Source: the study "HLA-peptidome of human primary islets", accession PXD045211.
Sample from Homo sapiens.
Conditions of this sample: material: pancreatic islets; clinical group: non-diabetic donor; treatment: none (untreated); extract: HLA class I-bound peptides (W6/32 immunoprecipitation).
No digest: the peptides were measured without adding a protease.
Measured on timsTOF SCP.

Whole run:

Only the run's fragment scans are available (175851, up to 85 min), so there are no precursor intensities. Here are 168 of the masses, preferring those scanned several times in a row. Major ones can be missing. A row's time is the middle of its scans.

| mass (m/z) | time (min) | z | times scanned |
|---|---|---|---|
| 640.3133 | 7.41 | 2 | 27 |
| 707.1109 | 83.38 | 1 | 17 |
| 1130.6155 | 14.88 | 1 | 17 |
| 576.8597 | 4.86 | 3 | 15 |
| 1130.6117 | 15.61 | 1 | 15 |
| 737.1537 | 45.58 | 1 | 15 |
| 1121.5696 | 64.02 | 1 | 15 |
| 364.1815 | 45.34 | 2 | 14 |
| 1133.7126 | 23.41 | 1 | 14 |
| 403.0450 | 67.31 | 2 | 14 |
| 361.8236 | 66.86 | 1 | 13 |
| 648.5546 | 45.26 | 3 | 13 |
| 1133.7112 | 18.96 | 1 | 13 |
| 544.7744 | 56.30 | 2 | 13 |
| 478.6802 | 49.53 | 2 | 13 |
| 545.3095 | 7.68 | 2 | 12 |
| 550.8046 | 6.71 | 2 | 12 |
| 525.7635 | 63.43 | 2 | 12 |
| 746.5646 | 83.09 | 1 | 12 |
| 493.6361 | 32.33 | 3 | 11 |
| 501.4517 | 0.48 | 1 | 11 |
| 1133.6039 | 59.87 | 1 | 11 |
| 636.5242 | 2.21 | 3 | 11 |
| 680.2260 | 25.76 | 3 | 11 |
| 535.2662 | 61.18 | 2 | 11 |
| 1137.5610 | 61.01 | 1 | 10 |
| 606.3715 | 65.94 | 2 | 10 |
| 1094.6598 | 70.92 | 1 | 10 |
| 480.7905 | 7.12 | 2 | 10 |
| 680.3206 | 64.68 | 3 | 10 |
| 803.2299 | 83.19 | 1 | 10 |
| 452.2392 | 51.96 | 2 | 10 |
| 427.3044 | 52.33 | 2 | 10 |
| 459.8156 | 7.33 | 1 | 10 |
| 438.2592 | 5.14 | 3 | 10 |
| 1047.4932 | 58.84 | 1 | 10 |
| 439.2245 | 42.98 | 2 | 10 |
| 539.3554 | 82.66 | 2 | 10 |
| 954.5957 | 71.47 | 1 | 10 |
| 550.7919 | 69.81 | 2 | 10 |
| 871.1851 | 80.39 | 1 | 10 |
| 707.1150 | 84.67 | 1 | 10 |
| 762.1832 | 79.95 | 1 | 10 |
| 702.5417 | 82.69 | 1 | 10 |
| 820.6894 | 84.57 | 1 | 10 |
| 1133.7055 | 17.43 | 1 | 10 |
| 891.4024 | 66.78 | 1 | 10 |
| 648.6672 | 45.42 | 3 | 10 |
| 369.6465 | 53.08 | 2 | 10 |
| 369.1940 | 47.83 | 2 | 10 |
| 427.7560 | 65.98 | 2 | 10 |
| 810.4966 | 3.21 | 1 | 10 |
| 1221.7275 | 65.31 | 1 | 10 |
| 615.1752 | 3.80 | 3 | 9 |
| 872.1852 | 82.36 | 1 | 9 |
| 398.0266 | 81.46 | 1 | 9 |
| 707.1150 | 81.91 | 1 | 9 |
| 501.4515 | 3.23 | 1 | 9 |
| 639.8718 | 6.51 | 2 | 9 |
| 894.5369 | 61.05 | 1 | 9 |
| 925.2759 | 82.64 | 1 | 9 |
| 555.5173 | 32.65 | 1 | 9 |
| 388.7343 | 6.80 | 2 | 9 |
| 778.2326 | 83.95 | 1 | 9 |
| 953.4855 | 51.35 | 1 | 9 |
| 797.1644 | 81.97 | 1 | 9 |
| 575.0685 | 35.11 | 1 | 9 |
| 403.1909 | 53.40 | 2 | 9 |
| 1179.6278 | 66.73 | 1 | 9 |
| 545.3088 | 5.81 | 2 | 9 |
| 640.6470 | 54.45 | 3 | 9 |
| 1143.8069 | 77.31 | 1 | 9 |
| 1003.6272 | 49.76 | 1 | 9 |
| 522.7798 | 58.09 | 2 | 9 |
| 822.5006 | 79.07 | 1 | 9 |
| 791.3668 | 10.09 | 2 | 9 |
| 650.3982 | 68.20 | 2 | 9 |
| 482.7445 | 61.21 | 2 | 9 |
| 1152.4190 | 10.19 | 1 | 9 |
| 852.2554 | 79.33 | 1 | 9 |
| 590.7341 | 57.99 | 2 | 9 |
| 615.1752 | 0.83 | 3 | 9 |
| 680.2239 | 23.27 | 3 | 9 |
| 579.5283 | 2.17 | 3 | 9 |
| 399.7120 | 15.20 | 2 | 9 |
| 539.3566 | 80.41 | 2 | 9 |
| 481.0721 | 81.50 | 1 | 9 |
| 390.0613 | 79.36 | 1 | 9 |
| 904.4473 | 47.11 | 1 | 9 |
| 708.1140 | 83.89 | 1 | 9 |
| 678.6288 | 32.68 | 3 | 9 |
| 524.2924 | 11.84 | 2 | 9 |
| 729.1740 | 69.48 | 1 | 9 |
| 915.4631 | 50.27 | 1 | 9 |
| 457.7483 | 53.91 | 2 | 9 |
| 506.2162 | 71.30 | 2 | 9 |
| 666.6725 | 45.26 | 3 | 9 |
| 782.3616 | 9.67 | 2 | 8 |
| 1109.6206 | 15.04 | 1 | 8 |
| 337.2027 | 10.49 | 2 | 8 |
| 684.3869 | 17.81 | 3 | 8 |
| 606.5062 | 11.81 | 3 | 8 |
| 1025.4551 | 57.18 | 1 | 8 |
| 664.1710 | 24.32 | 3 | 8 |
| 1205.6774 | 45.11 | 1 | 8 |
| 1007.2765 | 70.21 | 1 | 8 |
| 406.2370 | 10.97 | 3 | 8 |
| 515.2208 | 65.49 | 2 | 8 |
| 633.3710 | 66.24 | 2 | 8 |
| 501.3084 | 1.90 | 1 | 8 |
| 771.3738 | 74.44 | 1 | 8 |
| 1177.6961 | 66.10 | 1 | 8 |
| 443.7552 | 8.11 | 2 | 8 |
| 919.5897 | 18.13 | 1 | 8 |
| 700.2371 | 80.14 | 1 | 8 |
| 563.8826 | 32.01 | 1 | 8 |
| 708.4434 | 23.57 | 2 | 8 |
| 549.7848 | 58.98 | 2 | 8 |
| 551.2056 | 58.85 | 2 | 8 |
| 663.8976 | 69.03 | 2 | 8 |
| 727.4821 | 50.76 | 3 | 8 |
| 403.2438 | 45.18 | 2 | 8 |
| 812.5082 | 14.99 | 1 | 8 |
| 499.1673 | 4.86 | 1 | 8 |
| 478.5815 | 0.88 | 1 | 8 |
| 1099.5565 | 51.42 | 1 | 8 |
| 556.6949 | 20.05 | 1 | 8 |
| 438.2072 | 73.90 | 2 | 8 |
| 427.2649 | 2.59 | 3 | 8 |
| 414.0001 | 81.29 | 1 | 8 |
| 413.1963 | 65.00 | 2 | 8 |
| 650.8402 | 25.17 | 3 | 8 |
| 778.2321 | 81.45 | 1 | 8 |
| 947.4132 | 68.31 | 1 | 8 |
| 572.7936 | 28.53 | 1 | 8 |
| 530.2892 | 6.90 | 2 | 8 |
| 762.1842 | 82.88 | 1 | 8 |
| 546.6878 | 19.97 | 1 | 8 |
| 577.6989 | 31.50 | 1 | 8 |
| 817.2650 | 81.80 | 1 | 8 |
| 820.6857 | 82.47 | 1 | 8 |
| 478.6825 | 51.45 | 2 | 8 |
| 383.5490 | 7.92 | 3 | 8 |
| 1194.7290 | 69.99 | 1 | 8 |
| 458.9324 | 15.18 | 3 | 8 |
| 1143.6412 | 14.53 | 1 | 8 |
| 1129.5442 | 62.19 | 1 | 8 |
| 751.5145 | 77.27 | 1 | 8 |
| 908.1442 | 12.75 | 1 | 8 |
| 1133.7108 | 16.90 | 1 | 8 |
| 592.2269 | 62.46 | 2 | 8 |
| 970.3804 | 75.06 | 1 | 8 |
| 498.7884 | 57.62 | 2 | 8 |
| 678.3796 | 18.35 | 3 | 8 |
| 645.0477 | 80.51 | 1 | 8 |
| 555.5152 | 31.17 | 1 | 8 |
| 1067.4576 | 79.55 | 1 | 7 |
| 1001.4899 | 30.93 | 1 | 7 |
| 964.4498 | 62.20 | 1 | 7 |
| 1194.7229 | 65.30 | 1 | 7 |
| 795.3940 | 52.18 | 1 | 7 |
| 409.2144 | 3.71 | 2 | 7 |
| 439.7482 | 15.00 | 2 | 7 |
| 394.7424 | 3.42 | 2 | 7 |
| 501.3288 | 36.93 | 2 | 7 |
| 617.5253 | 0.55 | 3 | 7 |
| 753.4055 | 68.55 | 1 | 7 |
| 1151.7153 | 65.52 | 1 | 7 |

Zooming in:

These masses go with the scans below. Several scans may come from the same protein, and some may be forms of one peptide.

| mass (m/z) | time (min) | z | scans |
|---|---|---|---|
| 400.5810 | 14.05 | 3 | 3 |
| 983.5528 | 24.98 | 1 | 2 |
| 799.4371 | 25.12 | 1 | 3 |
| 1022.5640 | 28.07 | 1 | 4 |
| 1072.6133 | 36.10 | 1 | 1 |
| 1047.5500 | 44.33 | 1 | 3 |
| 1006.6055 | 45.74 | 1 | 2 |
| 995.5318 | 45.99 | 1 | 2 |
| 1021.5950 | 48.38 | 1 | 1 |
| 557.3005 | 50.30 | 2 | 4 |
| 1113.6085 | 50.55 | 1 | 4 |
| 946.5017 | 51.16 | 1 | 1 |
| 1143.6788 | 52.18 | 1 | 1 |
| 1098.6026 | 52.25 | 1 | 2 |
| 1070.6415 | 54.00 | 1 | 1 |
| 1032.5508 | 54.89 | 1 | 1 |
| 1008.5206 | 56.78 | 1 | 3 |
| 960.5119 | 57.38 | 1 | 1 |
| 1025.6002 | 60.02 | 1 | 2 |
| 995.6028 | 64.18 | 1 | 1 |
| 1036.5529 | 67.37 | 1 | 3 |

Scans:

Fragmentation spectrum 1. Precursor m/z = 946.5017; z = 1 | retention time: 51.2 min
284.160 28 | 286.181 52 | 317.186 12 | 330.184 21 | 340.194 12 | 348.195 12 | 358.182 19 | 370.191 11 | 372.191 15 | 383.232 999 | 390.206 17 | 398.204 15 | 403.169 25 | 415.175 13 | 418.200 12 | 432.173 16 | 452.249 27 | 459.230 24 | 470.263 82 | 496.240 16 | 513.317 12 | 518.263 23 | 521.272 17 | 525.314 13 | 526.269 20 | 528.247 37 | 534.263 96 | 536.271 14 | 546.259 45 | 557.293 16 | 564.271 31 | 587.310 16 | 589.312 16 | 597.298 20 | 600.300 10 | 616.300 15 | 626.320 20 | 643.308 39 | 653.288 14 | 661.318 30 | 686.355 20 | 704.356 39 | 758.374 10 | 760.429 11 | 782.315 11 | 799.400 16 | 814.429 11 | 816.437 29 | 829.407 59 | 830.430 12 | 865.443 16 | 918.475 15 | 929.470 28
Match: ELFSSPPAV - secure, 99%
Source protein: Nuclear factor of activated T-cells 5 (NFAT5, O94916)
Peak labels: 286.181 = y3, 383.232 = y4, 470.263 = y5, 557.293 = y6, 704.356 = y7, 390.206 = b3, 564.271 = b5, 661.318 = b6, 758.374 = b7, 829.407 = b8, 452.249 = y5-H2O, 686.355 = y7-H2O, 459.230 = b4-H2O, 546.259 = b5-H2O, 643.308 = b6-H2O, 536.271 = a5, 929.470 = precursor-NH3, 330.184 = internal-LFS-H2O, 348.195 = internal-LFS

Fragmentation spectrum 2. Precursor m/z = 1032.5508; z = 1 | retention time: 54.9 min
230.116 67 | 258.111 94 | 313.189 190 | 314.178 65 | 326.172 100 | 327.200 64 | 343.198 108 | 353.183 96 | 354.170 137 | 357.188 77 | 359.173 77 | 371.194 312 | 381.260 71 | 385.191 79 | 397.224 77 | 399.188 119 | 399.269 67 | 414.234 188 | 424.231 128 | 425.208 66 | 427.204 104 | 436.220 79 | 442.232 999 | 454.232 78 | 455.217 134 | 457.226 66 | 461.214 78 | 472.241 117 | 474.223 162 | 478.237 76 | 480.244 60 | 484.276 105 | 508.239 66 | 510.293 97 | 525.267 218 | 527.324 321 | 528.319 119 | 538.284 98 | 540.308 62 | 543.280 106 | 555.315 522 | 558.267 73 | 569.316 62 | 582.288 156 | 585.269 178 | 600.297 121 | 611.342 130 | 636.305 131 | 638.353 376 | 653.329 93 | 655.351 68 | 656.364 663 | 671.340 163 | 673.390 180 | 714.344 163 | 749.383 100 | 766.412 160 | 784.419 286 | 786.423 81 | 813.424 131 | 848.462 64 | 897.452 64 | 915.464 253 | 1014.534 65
Match: ALQELTQMV - secure, 99%
Source protein: Protein capicua homolog (CIC, Q96RK0)
Peak labels: 478.237 = y4, 313.189 = b3, 442.232 = b4, 555.315 = b5, 656.364 = b6, 784.419 = b7, 915.464 = b8, 359.173 = y3-H2O, 461.214 = y4-NH3, 425.208 = b4-NH3, 538.284 = b5-NH3, 638.353 = b6-H2O, 766.412 = b7-H2O, 897.452 = b8-H2O, 414.234 = a4, 527.324 = a5, 1014.534 = precursor-H2O, 230.116 = internal-TQ, 258.111 = internal-QE, 343.198 = internal-LTQ, 353.183 = internal-LQE-H2O, 371.194 = internal-LQE, 472.241 = internal-QELT, 484.276 = internal-LQEL, 528.319 = a5 isotope

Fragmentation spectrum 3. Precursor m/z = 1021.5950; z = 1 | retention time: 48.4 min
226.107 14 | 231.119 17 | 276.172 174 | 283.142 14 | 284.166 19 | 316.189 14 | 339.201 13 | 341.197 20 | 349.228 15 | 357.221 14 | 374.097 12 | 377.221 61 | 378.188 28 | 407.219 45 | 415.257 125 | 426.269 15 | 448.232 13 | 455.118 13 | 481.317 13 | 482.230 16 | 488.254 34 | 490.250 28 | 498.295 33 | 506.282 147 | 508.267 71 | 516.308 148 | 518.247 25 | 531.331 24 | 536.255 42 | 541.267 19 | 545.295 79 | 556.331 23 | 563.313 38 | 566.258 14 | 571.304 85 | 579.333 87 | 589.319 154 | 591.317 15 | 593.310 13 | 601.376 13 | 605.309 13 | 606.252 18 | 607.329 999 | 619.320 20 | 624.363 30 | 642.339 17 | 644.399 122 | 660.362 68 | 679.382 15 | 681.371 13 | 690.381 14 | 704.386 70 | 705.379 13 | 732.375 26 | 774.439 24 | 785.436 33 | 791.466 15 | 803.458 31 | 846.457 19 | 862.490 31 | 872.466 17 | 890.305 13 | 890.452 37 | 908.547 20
Match: VMFKTPVSI - secure, 99%
Source protein: Cytoplasmic dynein 1 heavy chain 1 (DYNC1H1, Q14204)
Peak labels: 415.257 = y4, 516.308 = y5, 644.399 = y6, 791.466 = y7, 231.119 = b2, 378.188 = b3, 506.282 = b4, 607.329 = b5, 704.386 = b6, 803.458 = b7, 498.295 = y5-H2O, 774.439 = y7-NH3, 589.319 = b5-H2O, 785.436 = b7-H2O, 872.466 = b8-H2O, 579.333 = a5, 276.172 = internal-FK, 284.166 = internal-PVS, 377.221 = internal-FKT, 407.219 = internal-MFK, 426.269 = internal-KTPV, 508.267 = internal-MFKT, 705.379 = b6 isotope

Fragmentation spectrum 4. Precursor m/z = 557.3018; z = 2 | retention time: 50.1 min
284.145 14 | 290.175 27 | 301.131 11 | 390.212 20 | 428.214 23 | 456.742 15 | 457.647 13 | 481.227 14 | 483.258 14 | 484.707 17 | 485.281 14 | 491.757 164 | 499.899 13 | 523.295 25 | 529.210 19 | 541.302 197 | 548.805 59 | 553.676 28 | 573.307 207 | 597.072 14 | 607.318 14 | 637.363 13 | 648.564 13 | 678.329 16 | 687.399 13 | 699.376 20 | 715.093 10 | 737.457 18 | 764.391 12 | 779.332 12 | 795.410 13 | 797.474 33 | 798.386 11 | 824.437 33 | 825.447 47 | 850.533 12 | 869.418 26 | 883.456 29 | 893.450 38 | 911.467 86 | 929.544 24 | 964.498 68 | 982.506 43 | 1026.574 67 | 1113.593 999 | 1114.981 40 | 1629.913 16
Match: SPDKIPWSAL - secure, 99%
Source protein: Cytoplasmic dynein 1 heavy chain 1 (DYNC1H1, Q14204)
Peak labels: 290.175 = y3, 573.307 = y5, 1026.574 = y9, 428.214 = b4, 541.302 = b5, 824.437 = b7, 911.467 = b8, 982.506 = b9, 491.757 = b9^2+, 523.295 = b5-H2O, 893.450 = b8-H2O, 964.498 = b9-H2O, 1113.593 = precursor, 284.145 = internal-PW

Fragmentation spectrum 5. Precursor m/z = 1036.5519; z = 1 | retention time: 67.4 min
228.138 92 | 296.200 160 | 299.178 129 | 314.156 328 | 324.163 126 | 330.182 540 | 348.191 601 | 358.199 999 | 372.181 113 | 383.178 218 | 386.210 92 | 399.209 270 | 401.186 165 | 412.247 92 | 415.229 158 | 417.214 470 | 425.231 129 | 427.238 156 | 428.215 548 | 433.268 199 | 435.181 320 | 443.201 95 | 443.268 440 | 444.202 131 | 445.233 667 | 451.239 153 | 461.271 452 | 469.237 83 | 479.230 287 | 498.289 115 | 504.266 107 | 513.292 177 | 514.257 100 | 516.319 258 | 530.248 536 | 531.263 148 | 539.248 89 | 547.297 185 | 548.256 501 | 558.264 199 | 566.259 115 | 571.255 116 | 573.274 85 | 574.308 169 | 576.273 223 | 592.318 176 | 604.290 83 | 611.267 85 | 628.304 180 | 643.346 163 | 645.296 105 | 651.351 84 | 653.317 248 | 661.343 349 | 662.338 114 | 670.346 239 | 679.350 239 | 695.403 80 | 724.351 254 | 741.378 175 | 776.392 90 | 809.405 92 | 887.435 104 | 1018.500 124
Match: FLSIMSPEI - secure, 99%
Source protein: Protein capicua homolog (CIC, Q96RK0)
Peak labels: 358.199 = y3, 445.233 = y4, 576.273 = y5, 348.191 = b3, 461.271 = b4, 592.318 = b5, 679.350 = b6, 776.392 = b7, 558.264 = y5-H2O, 443.268 = b4-H2O, 574.308 = b5-H2O, 661.343 = b6-H2O, 887.435 = b8-H2O, 651.351 = a6, 662.338 = b6-H2O isotope

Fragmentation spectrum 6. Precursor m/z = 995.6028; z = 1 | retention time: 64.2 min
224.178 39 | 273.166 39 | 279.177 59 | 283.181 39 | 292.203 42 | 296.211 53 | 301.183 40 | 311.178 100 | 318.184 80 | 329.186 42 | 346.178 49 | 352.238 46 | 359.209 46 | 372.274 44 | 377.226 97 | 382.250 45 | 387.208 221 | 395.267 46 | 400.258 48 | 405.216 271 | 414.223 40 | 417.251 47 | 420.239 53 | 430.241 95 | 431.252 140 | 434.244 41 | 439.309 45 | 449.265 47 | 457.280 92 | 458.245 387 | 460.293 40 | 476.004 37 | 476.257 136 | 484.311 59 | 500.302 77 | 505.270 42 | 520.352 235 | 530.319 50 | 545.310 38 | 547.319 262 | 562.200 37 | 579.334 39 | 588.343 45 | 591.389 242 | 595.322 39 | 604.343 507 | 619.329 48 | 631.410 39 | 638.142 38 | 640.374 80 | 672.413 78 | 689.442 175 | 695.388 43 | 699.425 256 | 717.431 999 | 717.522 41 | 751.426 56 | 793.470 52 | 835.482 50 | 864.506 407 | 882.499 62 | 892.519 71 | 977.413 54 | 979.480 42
Match: GLFSAKLFL - secure, 99%
Source protein: GTPase-activating protein and VPS9 domain-containing protein 1 (GAPVD1, Q14C86)
Peak labels: 279.177 = y2, 520.352 = y4, 591.389 = y5, 318.184 = b3, 405.216 = b4, 476.257 = b5, 604.343 = b6, 717.431 = b7, 864.506 = b8, 387.208 = b4-H2O, 458.245 = b5-H2O, 699.425 = b7-H2O, 377.226 = a4, 689.442 = a7, 400.258 = internal-SAKL, 434.244 = internal-FSAK, 460.293 = internal-AKLF

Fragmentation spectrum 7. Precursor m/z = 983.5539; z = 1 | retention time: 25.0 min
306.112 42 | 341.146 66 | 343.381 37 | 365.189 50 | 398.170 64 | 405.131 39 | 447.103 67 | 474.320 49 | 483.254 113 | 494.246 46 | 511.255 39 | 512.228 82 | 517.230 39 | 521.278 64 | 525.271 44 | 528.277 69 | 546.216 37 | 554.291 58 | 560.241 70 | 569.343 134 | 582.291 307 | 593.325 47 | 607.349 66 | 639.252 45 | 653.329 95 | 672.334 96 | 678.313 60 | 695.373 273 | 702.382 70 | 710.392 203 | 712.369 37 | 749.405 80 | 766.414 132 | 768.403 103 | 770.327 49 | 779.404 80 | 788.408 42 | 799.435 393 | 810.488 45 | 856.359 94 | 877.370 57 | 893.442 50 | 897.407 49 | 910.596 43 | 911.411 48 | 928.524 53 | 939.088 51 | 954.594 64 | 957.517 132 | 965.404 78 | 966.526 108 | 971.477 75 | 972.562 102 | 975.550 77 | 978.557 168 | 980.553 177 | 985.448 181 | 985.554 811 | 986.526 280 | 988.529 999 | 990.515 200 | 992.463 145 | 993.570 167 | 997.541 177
Match: ALPDQGIAKA - secure, 99%
Source protein: Immunoglobulin-binding protein 1 (IGBP1, P78318)
Peak labels: 702.382 = y7, 799.435 = y8, 525.271 = b5, 582.291 = b6, 695.373 = b7, 766.414 = b8, 554.291 = a6, 966.526 = precursor-NH3

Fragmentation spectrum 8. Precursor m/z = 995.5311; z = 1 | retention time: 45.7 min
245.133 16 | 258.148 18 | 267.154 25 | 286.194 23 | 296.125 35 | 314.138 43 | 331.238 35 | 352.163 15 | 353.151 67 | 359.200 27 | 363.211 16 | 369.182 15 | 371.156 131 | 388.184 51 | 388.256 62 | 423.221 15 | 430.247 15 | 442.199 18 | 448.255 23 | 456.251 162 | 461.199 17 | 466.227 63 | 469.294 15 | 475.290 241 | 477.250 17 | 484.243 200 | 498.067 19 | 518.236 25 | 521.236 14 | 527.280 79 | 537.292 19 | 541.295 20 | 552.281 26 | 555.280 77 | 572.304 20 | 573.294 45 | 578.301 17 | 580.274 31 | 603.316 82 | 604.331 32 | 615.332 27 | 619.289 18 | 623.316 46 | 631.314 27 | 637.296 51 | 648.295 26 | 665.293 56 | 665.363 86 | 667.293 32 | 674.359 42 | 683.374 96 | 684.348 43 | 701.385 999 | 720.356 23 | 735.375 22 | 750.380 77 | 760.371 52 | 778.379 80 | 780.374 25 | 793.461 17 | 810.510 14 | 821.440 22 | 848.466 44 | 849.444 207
Match: FFPESGLAK - secure, 99%
Source protein: Centriole and centriolar satellite protein OFD1 (OFD1, O75665)
Peak labels: 331.238 = y3, 388.256 = y4, 475.290 = y5, 604.331 = y6, 701.385 = y7, 848.466 = y8, 521.236 = b4, 665.293 = b6, 778.379 = b7, 683.374 = y7-H2O, 684.348 = y7-NH3, 760.371 = b7-H2O, 267.154 = a2, 637.296 = a6, 750.380 = a7, 245.133 = internal-FP, 258.148 = internal-SGL, 296.125 = internal-PES-H2O, 314.138 = internal-PES, 371.156 = internal-PESG, 461.199 = internal-FPES, 484.243 = internal-PESGL, 555.280 = internal-PESGLA

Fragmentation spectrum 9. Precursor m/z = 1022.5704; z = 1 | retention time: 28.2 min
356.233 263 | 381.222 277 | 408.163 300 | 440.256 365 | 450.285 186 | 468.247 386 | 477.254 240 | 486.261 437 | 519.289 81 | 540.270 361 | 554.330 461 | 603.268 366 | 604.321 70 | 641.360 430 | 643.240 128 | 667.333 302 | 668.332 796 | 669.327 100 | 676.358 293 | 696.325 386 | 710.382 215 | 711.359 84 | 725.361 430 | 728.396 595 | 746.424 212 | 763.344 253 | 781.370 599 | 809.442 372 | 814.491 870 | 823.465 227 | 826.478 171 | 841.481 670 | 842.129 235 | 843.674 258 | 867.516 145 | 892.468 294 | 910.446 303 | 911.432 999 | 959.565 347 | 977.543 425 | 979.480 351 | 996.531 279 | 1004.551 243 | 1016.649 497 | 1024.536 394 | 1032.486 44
Match: KINPTSSLY - secure, 99%
Source protein: Centriole and centriolar satellite protein OFD1 (OFD1, O75665)
Peak labels: 667.333 = y6, 781.370 = y7, 356.233 = b3, 554.330 = b5, 641.360 = b6, 728.396 = b7, 841.481 = b8, 710.382 = b7-H2O, 711.359 = b7-NH3, 823.465 = b8-H2O, 1004.551 = precursor-H2O, 486.261 = internal-PTSSL

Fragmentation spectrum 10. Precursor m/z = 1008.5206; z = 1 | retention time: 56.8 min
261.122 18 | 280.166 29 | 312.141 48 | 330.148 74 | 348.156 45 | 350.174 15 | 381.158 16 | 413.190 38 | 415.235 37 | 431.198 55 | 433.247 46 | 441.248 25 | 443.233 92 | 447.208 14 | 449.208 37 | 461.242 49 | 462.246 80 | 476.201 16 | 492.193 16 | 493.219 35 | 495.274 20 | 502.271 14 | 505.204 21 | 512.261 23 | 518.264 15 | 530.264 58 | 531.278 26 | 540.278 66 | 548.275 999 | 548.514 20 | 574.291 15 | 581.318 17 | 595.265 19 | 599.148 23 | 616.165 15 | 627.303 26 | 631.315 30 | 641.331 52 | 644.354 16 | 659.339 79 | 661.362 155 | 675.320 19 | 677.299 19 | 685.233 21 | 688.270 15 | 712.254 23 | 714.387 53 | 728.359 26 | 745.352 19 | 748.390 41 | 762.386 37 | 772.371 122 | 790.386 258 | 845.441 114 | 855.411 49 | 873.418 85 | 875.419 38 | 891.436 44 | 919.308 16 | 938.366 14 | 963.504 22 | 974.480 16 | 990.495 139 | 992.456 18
Match: YPSLPTMTV - secure, 99%
Source protein: Immunoglobulin-binding protein 1 (IGBP1, P78318)
Peak labels: 350.174 = y3, 548.275 = y5, 661.362 = y6, 748.390 = y7, 845.441 = y8, 261.122 = b2, 348.156 = b3, 461.242 = b4, 659.339 = b6, 790.386 = b7, 891.436 = b8, 530.264 = y5-H2O, 443.233 = b4-H2O, 540.278 = b5-H2O, 641.331 = b6-H2O, 772.371 = b7-H2O, 873.418 = b8-H2O, 433.247 = a4, 762.386 = a7, 990.495 = precursor-H2O, 312.141 = internal-PTM-H2O, 330.148 = internal-PTM, 431.198 = internal-PTMT

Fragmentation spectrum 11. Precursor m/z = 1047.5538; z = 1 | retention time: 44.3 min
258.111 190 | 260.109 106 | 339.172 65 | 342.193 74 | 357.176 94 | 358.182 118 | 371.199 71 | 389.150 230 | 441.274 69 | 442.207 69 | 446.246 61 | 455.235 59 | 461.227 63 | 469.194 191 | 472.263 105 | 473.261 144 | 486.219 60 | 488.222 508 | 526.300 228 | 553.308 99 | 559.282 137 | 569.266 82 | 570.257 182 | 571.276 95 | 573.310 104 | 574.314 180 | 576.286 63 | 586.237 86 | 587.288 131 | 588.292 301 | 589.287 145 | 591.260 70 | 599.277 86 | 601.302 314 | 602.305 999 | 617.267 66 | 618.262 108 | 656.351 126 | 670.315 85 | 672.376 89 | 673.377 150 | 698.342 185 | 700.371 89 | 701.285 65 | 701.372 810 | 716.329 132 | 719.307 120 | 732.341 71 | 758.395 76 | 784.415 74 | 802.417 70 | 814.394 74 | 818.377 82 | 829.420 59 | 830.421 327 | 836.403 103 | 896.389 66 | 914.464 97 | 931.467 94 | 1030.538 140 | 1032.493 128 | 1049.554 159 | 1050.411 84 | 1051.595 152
Match: IVMQEVETV - probable, 90%
Source protein: Cytoplasmic dynein 1 heavy chain 1 (DYNC1H1, Q14204)
Peak labels: 576.286 = y5, 472.263 = b4, 601.302 = b5, 700.371 = b6, 829.420 = b7, 818.377 = y7-NH3, 455.235 = b4-NH3, 573.310 = a5, 672.376 = a6, 1030.538 = precursor-NH3

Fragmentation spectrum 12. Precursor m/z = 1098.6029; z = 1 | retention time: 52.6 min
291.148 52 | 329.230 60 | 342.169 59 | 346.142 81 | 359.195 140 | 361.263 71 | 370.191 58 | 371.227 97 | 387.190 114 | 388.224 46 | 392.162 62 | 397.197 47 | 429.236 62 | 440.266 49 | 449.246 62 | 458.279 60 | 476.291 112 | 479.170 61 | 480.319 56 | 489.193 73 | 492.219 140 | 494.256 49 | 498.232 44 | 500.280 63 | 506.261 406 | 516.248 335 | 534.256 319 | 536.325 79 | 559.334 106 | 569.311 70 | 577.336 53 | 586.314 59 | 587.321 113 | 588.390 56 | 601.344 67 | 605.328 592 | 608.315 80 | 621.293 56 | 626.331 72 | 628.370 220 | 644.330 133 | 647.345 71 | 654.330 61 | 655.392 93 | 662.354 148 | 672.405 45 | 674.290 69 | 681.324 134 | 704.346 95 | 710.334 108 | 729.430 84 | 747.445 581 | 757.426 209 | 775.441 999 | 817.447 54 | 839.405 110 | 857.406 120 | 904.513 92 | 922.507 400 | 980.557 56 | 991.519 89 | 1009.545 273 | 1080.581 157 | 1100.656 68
Match: KLFSEGLFSA - secure, 99%
Source protein: GTPase-activating protein and VPS9 domain-containing protein 1 (GAPVD1, Q14C86)
Peak labels: 494.256 = y5, 710.334 = y7, 857.406 = y8, 476.291 = b4, 605.328 = b5, 662.354 = b6, 775.441 = b7, 922.507 = b8, 1009.545 = b9, 839.405 = y8-H2O, 587.321 = b5-H2O, 644.330 = b6-H2O, 757.426 = b7-H2O, 904.513 = b8-H2O, 991.519 = b9-H2O, 361.263 = a3, 577.336 = a5, 747.445 = a7, 1080.581 = precursor-H2O, 387.190 = internal-SEGL

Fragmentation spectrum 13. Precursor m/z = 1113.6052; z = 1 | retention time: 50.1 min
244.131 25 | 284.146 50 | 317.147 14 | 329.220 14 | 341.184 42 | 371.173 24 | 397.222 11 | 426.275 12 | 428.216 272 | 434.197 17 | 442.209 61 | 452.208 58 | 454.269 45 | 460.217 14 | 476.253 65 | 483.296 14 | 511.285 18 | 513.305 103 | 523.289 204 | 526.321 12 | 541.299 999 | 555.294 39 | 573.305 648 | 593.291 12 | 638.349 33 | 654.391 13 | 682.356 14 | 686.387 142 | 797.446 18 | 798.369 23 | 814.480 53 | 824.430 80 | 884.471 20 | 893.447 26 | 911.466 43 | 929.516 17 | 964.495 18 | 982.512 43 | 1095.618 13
Same neutral mass as scan 4, in a different charge state and at about the same time. Shared peaks include that scan's b4, b5, b7, b8, b9 and y5.
Match: SPDKIPWSAL - secure, 99%
Source protein: Cytoplasmic dynein 1 heavy chain 1 (DYNC1H1, Q14204)
Peak labels: 476.253 = y4, 573.305 = y5, 686.387 = y6, 814.480 = y7, 929.516 = y8, 428.216 = b4, 541.299 = b5, 638.349 = b6, 824.430 = b7, 911.466 = b8, 982.512 = b9, 555.294 = y5-H2O, 797.446 = y7-NH3, 523.289 = b5-H2O, 893.447 = b8-H2O, 964.495 = b9-H2O, 513.305 = a5, 244.131 = internal-DK, 341.184 = internal-PDK, 371.173 = internal-PWS, 397.222 = internal-IPW, 442.209 = internal-PWSA, 454.269 = internal-PDKI

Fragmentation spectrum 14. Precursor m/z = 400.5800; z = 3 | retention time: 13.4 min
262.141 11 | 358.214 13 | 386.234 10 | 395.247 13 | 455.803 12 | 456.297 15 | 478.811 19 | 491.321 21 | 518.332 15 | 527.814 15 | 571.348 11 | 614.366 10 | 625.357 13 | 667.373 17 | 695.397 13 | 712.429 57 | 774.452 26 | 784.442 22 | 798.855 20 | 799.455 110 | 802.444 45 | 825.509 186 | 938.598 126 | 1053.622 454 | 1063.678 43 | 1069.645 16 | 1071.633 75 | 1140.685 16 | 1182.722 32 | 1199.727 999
Match: RVRASAALLDK - probable, 90%
Source protein: U3 small nucleolar ribonucleoprotein protein IMP3 (IMP3, Q9NV31)
Peak labels: 262.141 = y2, 712.429 = b7, 825.509 = b8, 938.598 = b9, 1053.622 = b10, 695.397 = b7-NH3, 1199.727 = precursor

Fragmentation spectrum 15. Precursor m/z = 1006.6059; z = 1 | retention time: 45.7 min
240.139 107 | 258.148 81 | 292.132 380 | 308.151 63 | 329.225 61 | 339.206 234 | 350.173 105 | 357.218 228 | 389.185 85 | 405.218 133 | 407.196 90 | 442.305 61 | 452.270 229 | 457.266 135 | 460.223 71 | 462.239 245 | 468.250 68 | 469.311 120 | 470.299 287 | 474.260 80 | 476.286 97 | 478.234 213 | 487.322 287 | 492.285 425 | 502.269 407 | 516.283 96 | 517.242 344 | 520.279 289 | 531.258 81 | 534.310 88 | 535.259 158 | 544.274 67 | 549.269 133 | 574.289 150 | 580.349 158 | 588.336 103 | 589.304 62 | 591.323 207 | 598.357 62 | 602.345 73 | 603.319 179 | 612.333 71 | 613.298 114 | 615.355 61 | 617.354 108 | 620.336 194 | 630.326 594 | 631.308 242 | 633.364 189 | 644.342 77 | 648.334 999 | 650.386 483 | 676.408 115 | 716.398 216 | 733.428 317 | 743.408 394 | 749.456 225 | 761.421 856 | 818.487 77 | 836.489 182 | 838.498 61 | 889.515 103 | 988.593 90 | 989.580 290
Match: GLSVYQIKV - secure, 99%
Source protein: Cytoplasmic dynein 1 heavy chain 1 (DYNC1H1, Q14204)
Peak labels: 487.322 = y4, 650.386 = y5, 749.456 = y6, 836.489 = y7, 258.148 = b3, 357.218 = b4, 520.279 = b5, 648.334 = b6, 761.421 = b7, 889.515 = b8, 469.311 = y4-H2O, 470.299 = y4-NH3, 633.364 = y5-NH3, 818.487 = y7-H2O, 339.206 = b4-H2O, 502.269 = b5-H2O, 630.326 = b6-H2O, 631.308 = b6-NH3, 743.408 = b7-H2O, 492.285 = a5, 620.336 = a6, 733.428 = a7, 988.593 = precursor-H2O, 989.580 = precursor-NH3, 292.132 = internal-YQ, 350.173 = internal-SVY, 405.218 = internal-YQI, 478.234 = internal-SVYQ

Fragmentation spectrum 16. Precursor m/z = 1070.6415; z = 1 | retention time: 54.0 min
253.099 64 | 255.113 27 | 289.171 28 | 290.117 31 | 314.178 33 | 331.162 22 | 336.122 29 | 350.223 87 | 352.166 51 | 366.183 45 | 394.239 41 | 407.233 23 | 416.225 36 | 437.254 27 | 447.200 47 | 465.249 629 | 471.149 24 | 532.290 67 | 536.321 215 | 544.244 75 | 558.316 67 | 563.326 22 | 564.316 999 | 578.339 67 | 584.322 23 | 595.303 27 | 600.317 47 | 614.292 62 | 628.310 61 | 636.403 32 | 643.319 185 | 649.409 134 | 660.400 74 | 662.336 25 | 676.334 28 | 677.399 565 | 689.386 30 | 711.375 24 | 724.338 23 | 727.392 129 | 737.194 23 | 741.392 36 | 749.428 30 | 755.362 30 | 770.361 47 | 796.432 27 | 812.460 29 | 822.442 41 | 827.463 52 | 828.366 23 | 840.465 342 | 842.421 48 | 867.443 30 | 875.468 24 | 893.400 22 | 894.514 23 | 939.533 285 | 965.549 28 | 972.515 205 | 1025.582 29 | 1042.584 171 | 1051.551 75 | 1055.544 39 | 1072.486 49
Match: VLHDVIYVI - secure, 99%
Source protein: Kelch-like protein 23 (KLHL23, Q8NBE8)
Peak labels: 394.239 = y3, 350.223 = b3, 465.249 = b4, 564.316 = b5, 677.399 = b6, 840.465 = b7, 939.533 = b8, 822.442 = b7-H2O, 437.254 = a4, 536.321 = a5, 649.409 = a6, 812.460 = a7, 253.099 = internal-HD, 352.166 = internal-HDV, 366.183 = internal-LHD

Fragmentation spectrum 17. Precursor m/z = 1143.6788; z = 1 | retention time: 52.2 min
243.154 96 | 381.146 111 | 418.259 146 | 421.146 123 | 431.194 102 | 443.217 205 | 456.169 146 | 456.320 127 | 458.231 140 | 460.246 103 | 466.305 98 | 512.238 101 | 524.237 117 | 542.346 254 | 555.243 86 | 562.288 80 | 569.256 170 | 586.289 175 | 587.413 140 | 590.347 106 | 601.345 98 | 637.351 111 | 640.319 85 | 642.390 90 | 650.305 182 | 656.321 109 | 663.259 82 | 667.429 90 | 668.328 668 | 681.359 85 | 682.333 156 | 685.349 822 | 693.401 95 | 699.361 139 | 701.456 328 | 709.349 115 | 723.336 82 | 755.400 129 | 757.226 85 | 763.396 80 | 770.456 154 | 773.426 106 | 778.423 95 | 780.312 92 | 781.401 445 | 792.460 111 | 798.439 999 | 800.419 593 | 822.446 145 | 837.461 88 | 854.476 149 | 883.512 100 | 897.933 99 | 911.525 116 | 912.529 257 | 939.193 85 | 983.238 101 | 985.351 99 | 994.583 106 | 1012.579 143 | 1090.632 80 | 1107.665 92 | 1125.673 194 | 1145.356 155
Match: VLDDNKLLTL - secure, 99%
Source protein: Cytoplasmic dynein 1 heavy chain 1 (DYNC1H1, Q14204)
Peak labels: 587.413 = y5, 701.456 = y6, 443.217 = b4, 685.349 = b6, 798.439 = b7, 911.525 = b8, 1012.579 = b9, 668.328 = b6-NH3, 781.401 = b7-NH3, 994.583 = b9-H2O, 1125.673 = precursor-H2O, 456.320 = internal-KLLT

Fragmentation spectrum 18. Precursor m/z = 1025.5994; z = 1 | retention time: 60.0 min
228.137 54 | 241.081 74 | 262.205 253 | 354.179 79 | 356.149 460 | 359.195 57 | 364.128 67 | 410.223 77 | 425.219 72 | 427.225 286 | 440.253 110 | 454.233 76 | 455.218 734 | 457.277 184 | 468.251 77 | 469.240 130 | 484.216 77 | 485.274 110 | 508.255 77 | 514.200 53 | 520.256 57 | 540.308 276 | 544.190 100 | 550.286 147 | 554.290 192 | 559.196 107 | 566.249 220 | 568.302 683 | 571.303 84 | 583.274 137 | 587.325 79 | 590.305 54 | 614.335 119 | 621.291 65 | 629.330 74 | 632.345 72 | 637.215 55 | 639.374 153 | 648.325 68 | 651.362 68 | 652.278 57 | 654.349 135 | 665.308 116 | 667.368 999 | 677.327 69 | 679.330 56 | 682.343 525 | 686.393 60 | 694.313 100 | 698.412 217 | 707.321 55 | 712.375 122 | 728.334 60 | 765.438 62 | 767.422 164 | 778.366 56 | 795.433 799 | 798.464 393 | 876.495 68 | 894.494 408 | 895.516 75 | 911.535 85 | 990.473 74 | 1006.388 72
Match: VQPEEVLVI - probable, 95%
Source protein: GTPase-activating protein and VPS9 domain-containing protein 1 (GAPVD1, Q14C86)
Peak labels: 798.464 = y7, 228.137 = b2, 454.233 = b4, 583.274 = b5, 682.343 = b6, 795.433 = b7, 894.494 = b8, 566.249 = b5-NH3, 665.308 = b6-NH3, 876.495 = b8-H2O, 654.349 = a6, 767.422 = a7, 356.149 = internal-PEE, 455.218 = internal-PEEV, 568.302 = internal-PEEVL, 667.368 = internal-PEEVLV

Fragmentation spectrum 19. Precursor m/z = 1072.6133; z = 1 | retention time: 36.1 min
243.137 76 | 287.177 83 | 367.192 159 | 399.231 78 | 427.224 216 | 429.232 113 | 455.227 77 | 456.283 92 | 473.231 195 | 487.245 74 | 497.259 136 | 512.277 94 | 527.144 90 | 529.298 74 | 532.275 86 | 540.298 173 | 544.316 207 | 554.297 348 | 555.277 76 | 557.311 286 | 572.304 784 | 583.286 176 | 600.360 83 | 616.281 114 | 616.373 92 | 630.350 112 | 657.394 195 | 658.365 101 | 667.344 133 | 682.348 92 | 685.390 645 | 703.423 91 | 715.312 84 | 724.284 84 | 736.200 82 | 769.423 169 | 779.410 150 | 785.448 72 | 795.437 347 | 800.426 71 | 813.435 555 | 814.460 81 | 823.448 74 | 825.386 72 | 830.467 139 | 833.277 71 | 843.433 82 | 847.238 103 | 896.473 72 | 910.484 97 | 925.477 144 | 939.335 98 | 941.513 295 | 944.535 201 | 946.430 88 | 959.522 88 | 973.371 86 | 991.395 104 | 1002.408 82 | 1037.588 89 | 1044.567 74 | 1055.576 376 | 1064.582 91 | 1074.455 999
Match: KQTDVLQQL - probable, 95%
Source protein: Cytoplasmic dynein 1 heavy chain 1 (DYNC1H1, Q14204)
Peak labels: 600.360 = y5, 944.535 = y8, 473.231 = b4, 572.304 = b5, 685.390 = b6, 813.435 = b7, 941.513 = b8, 455.227 = b4-H2O, 554.297 = b5-H2O, 555.277 = b5-NH3, 795.437 = b7-H2O, 544.316 = a5, 657.394 = a6, 785.448 = a7, 1055.576 = precursor-NH3, 429.232 = internal-TDVL

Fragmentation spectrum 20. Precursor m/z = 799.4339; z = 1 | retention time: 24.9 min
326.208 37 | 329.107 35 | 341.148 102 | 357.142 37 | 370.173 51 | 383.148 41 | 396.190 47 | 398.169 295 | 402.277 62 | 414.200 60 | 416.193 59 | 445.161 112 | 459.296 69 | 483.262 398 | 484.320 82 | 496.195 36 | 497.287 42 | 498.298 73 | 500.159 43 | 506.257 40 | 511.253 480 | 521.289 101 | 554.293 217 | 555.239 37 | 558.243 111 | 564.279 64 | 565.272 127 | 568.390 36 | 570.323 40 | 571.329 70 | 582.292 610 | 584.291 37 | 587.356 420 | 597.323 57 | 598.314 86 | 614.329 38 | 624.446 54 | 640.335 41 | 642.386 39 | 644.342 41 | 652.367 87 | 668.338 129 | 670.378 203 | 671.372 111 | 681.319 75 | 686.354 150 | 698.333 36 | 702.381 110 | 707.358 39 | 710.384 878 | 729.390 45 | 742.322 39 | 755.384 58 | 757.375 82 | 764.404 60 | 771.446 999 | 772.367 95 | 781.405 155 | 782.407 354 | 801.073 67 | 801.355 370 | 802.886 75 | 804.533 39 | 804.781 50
Against scan 7, this peptide measures about 184.12 Da lighter. Shared peaks include scan 7's y7. Shifted by that mass: scan 7's b5 to 341.148 (b3 here), b6 to 398.169 (b4 here), b7 to 511.253 (b5 here), b8 to 582.292 (b6 here).
Match: PDQGIAKA - secure, 99%
Source protein: Immunoglobulin-binding protein 1 (IGBP1, P78318) (or a close relative)
Peak labels: 402.277 = y4, 459.296 = y5, 587.356 = y6, 702.381 = y7, 341.148 = b3, 398.169 = b4, 511.253 = b5, 582.292 = b6, 710.384 = b7, 570.323 = y6-NH3, 564.279 = b6-H2O, 565.272 = b6-NH3, 370.173 = a4, 483.262 = a5, 554.293 = a6, 782.407 = precursor-NH3, 414.200 = internal-DQGI

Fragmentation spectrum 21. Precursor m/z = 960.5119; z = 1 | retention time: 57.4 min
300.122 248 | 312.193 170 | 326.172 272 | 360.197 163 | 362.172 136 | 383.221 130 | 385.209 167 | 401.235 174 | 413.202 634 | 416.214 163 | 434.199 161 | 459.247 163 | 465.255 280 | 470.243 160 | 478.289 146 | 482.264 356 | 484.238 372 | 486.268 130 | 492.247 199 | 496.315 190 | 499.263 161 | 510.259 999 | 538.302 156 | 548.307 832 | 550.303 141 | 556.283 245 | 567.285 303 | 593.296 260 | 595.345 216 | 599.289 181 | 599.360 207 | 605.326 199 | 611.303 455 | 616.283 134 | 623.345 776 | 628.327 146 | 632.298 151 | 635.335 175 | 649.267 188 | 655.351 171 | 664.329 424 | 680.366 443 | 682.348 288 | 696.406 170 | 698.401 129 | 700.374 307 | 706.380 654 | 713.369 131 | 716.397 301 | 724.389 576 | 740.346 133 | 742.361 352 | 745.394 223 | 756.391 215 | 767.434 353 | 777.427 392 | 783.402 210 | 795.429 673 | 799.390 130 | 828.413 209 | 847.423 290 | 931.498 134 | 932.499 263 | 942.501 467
Match: IPDSPITAF - secure, 99%
Source protein: DNA endonuclease RBBP8 (RBBP8, Q99708)
Peak labels: 548.307 = y5, 635.335 = y6, 847.423 = y8, 326.172 = b3, 413.202 = b4, 510.259 = b5, 623.345 = b6, 724.389 = b7, 795.429 = b8, 492.247 = b5-H2O, 605.326 = b6-H2O, 706.380 = b7-H2O, 777.427 = b8-H2O, 385.209 = a4, 482.264 = a5, 595.345 = a6, 767.434 = a8, 942.501 = precursor-H2O, 300.122 = internal-PDS, 312.193 = internal-PIT, 611.303 = internal-PDSPIT

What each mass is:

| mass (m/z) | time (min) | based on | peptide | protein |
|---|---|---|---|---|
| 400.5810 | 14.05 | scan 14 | RVRASAALLDK | IMP3 |
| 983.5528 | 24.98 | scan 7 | ALPDQGIAKA | IGBP1 |
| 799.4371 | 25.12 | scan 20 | PDQGIAKA | IGBP1 (or a close relative) |
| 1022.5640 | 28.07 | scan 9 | KINPTSSLY | OFD1 |
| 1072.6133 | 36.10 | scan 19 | KQTDVLQQL | DYNC1H1 |
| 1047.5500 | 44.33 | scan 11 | IVMQEVETV | DYNC1H1 |
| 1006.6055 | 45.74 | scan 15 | GLSVYQIKV | DYNC1H1 |
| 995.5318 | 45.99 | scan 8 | FFPESGLAK | OFD1 |
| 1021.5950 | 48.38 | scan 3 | VMFKTPVSI | DYNC1H1 |
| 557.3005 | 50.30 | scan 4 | SPDKIPWSAL | DYNC1H1 |
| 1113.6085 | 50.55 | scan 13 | SPDKIPWSAL | DYNC1H1 |
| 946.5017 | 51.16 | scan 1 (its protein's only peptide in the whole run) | ELFSSPPAV | NFAT5 (rests on one peptide) |
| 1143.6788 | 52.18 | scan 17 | VLDDNKLLTL | DYNC1H1 |
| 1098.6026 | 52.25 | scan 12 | KLFSEGLFSA | GAPVD1 |
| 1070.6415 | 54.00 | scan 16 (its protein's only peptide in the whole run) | VLHDVIYVI | KLHL23 (rests on one peptide) |
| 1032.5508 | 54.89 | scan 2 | ALQELTQMV | CIC |
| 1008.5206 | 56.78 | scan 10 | YPSLPTMTV | IGBP1 |
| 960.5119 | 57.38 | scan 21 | IPDSPITAF | RBBP8 |
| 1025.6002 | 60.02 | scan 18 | VQPEEVLVI | GAPVD1 |
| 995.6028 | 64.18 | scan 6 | GLFSAKLFL | GAPVD1 |
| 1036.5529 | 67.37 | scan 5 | FLSIMSPEI | CIC |

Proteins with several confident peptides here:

- Scans 2 and 5: 2 peptides of Protein capicua homolog (CIC, Q96RK0). These scans cover residues 1061-1069 and 1281-1289 of its 2517 residues.
- Scans 3, 4, 11, 13, 15, 17 and 19: 6 peptides of Cytoplasmic dynein 1 heavy chain 1 (DYNC1H1, Q14204). These scans cover residues 1684-1692, 1849-1857, 2318-2327, 2955-2963, 3789-3797 and 4234-4243 of its 4646 residues.
- Scans 6, 12 and 18: 3 peptides of GTPase-activating protein and VPS9 domain-containing protein 1 (GAPVD1, Q14C86). These scans cover residues 183-196 and 509-517 of its 1478 residues.
- Scans 7, 10 and 20: 3 peptides of Immunoglobulin-binding protein 1 (IGBP1, P78318). These scans cover residues 259-267 and 279-288 of its 339 residues. 1 of the peptides could also come from a close relative.
- Scans 8 and 9: 2 peptides of Centriole and centriolar satellite protein OFD1 (OFD1, O75665). These scans cover residues 94-102 and 116-124 of its 1012 residues.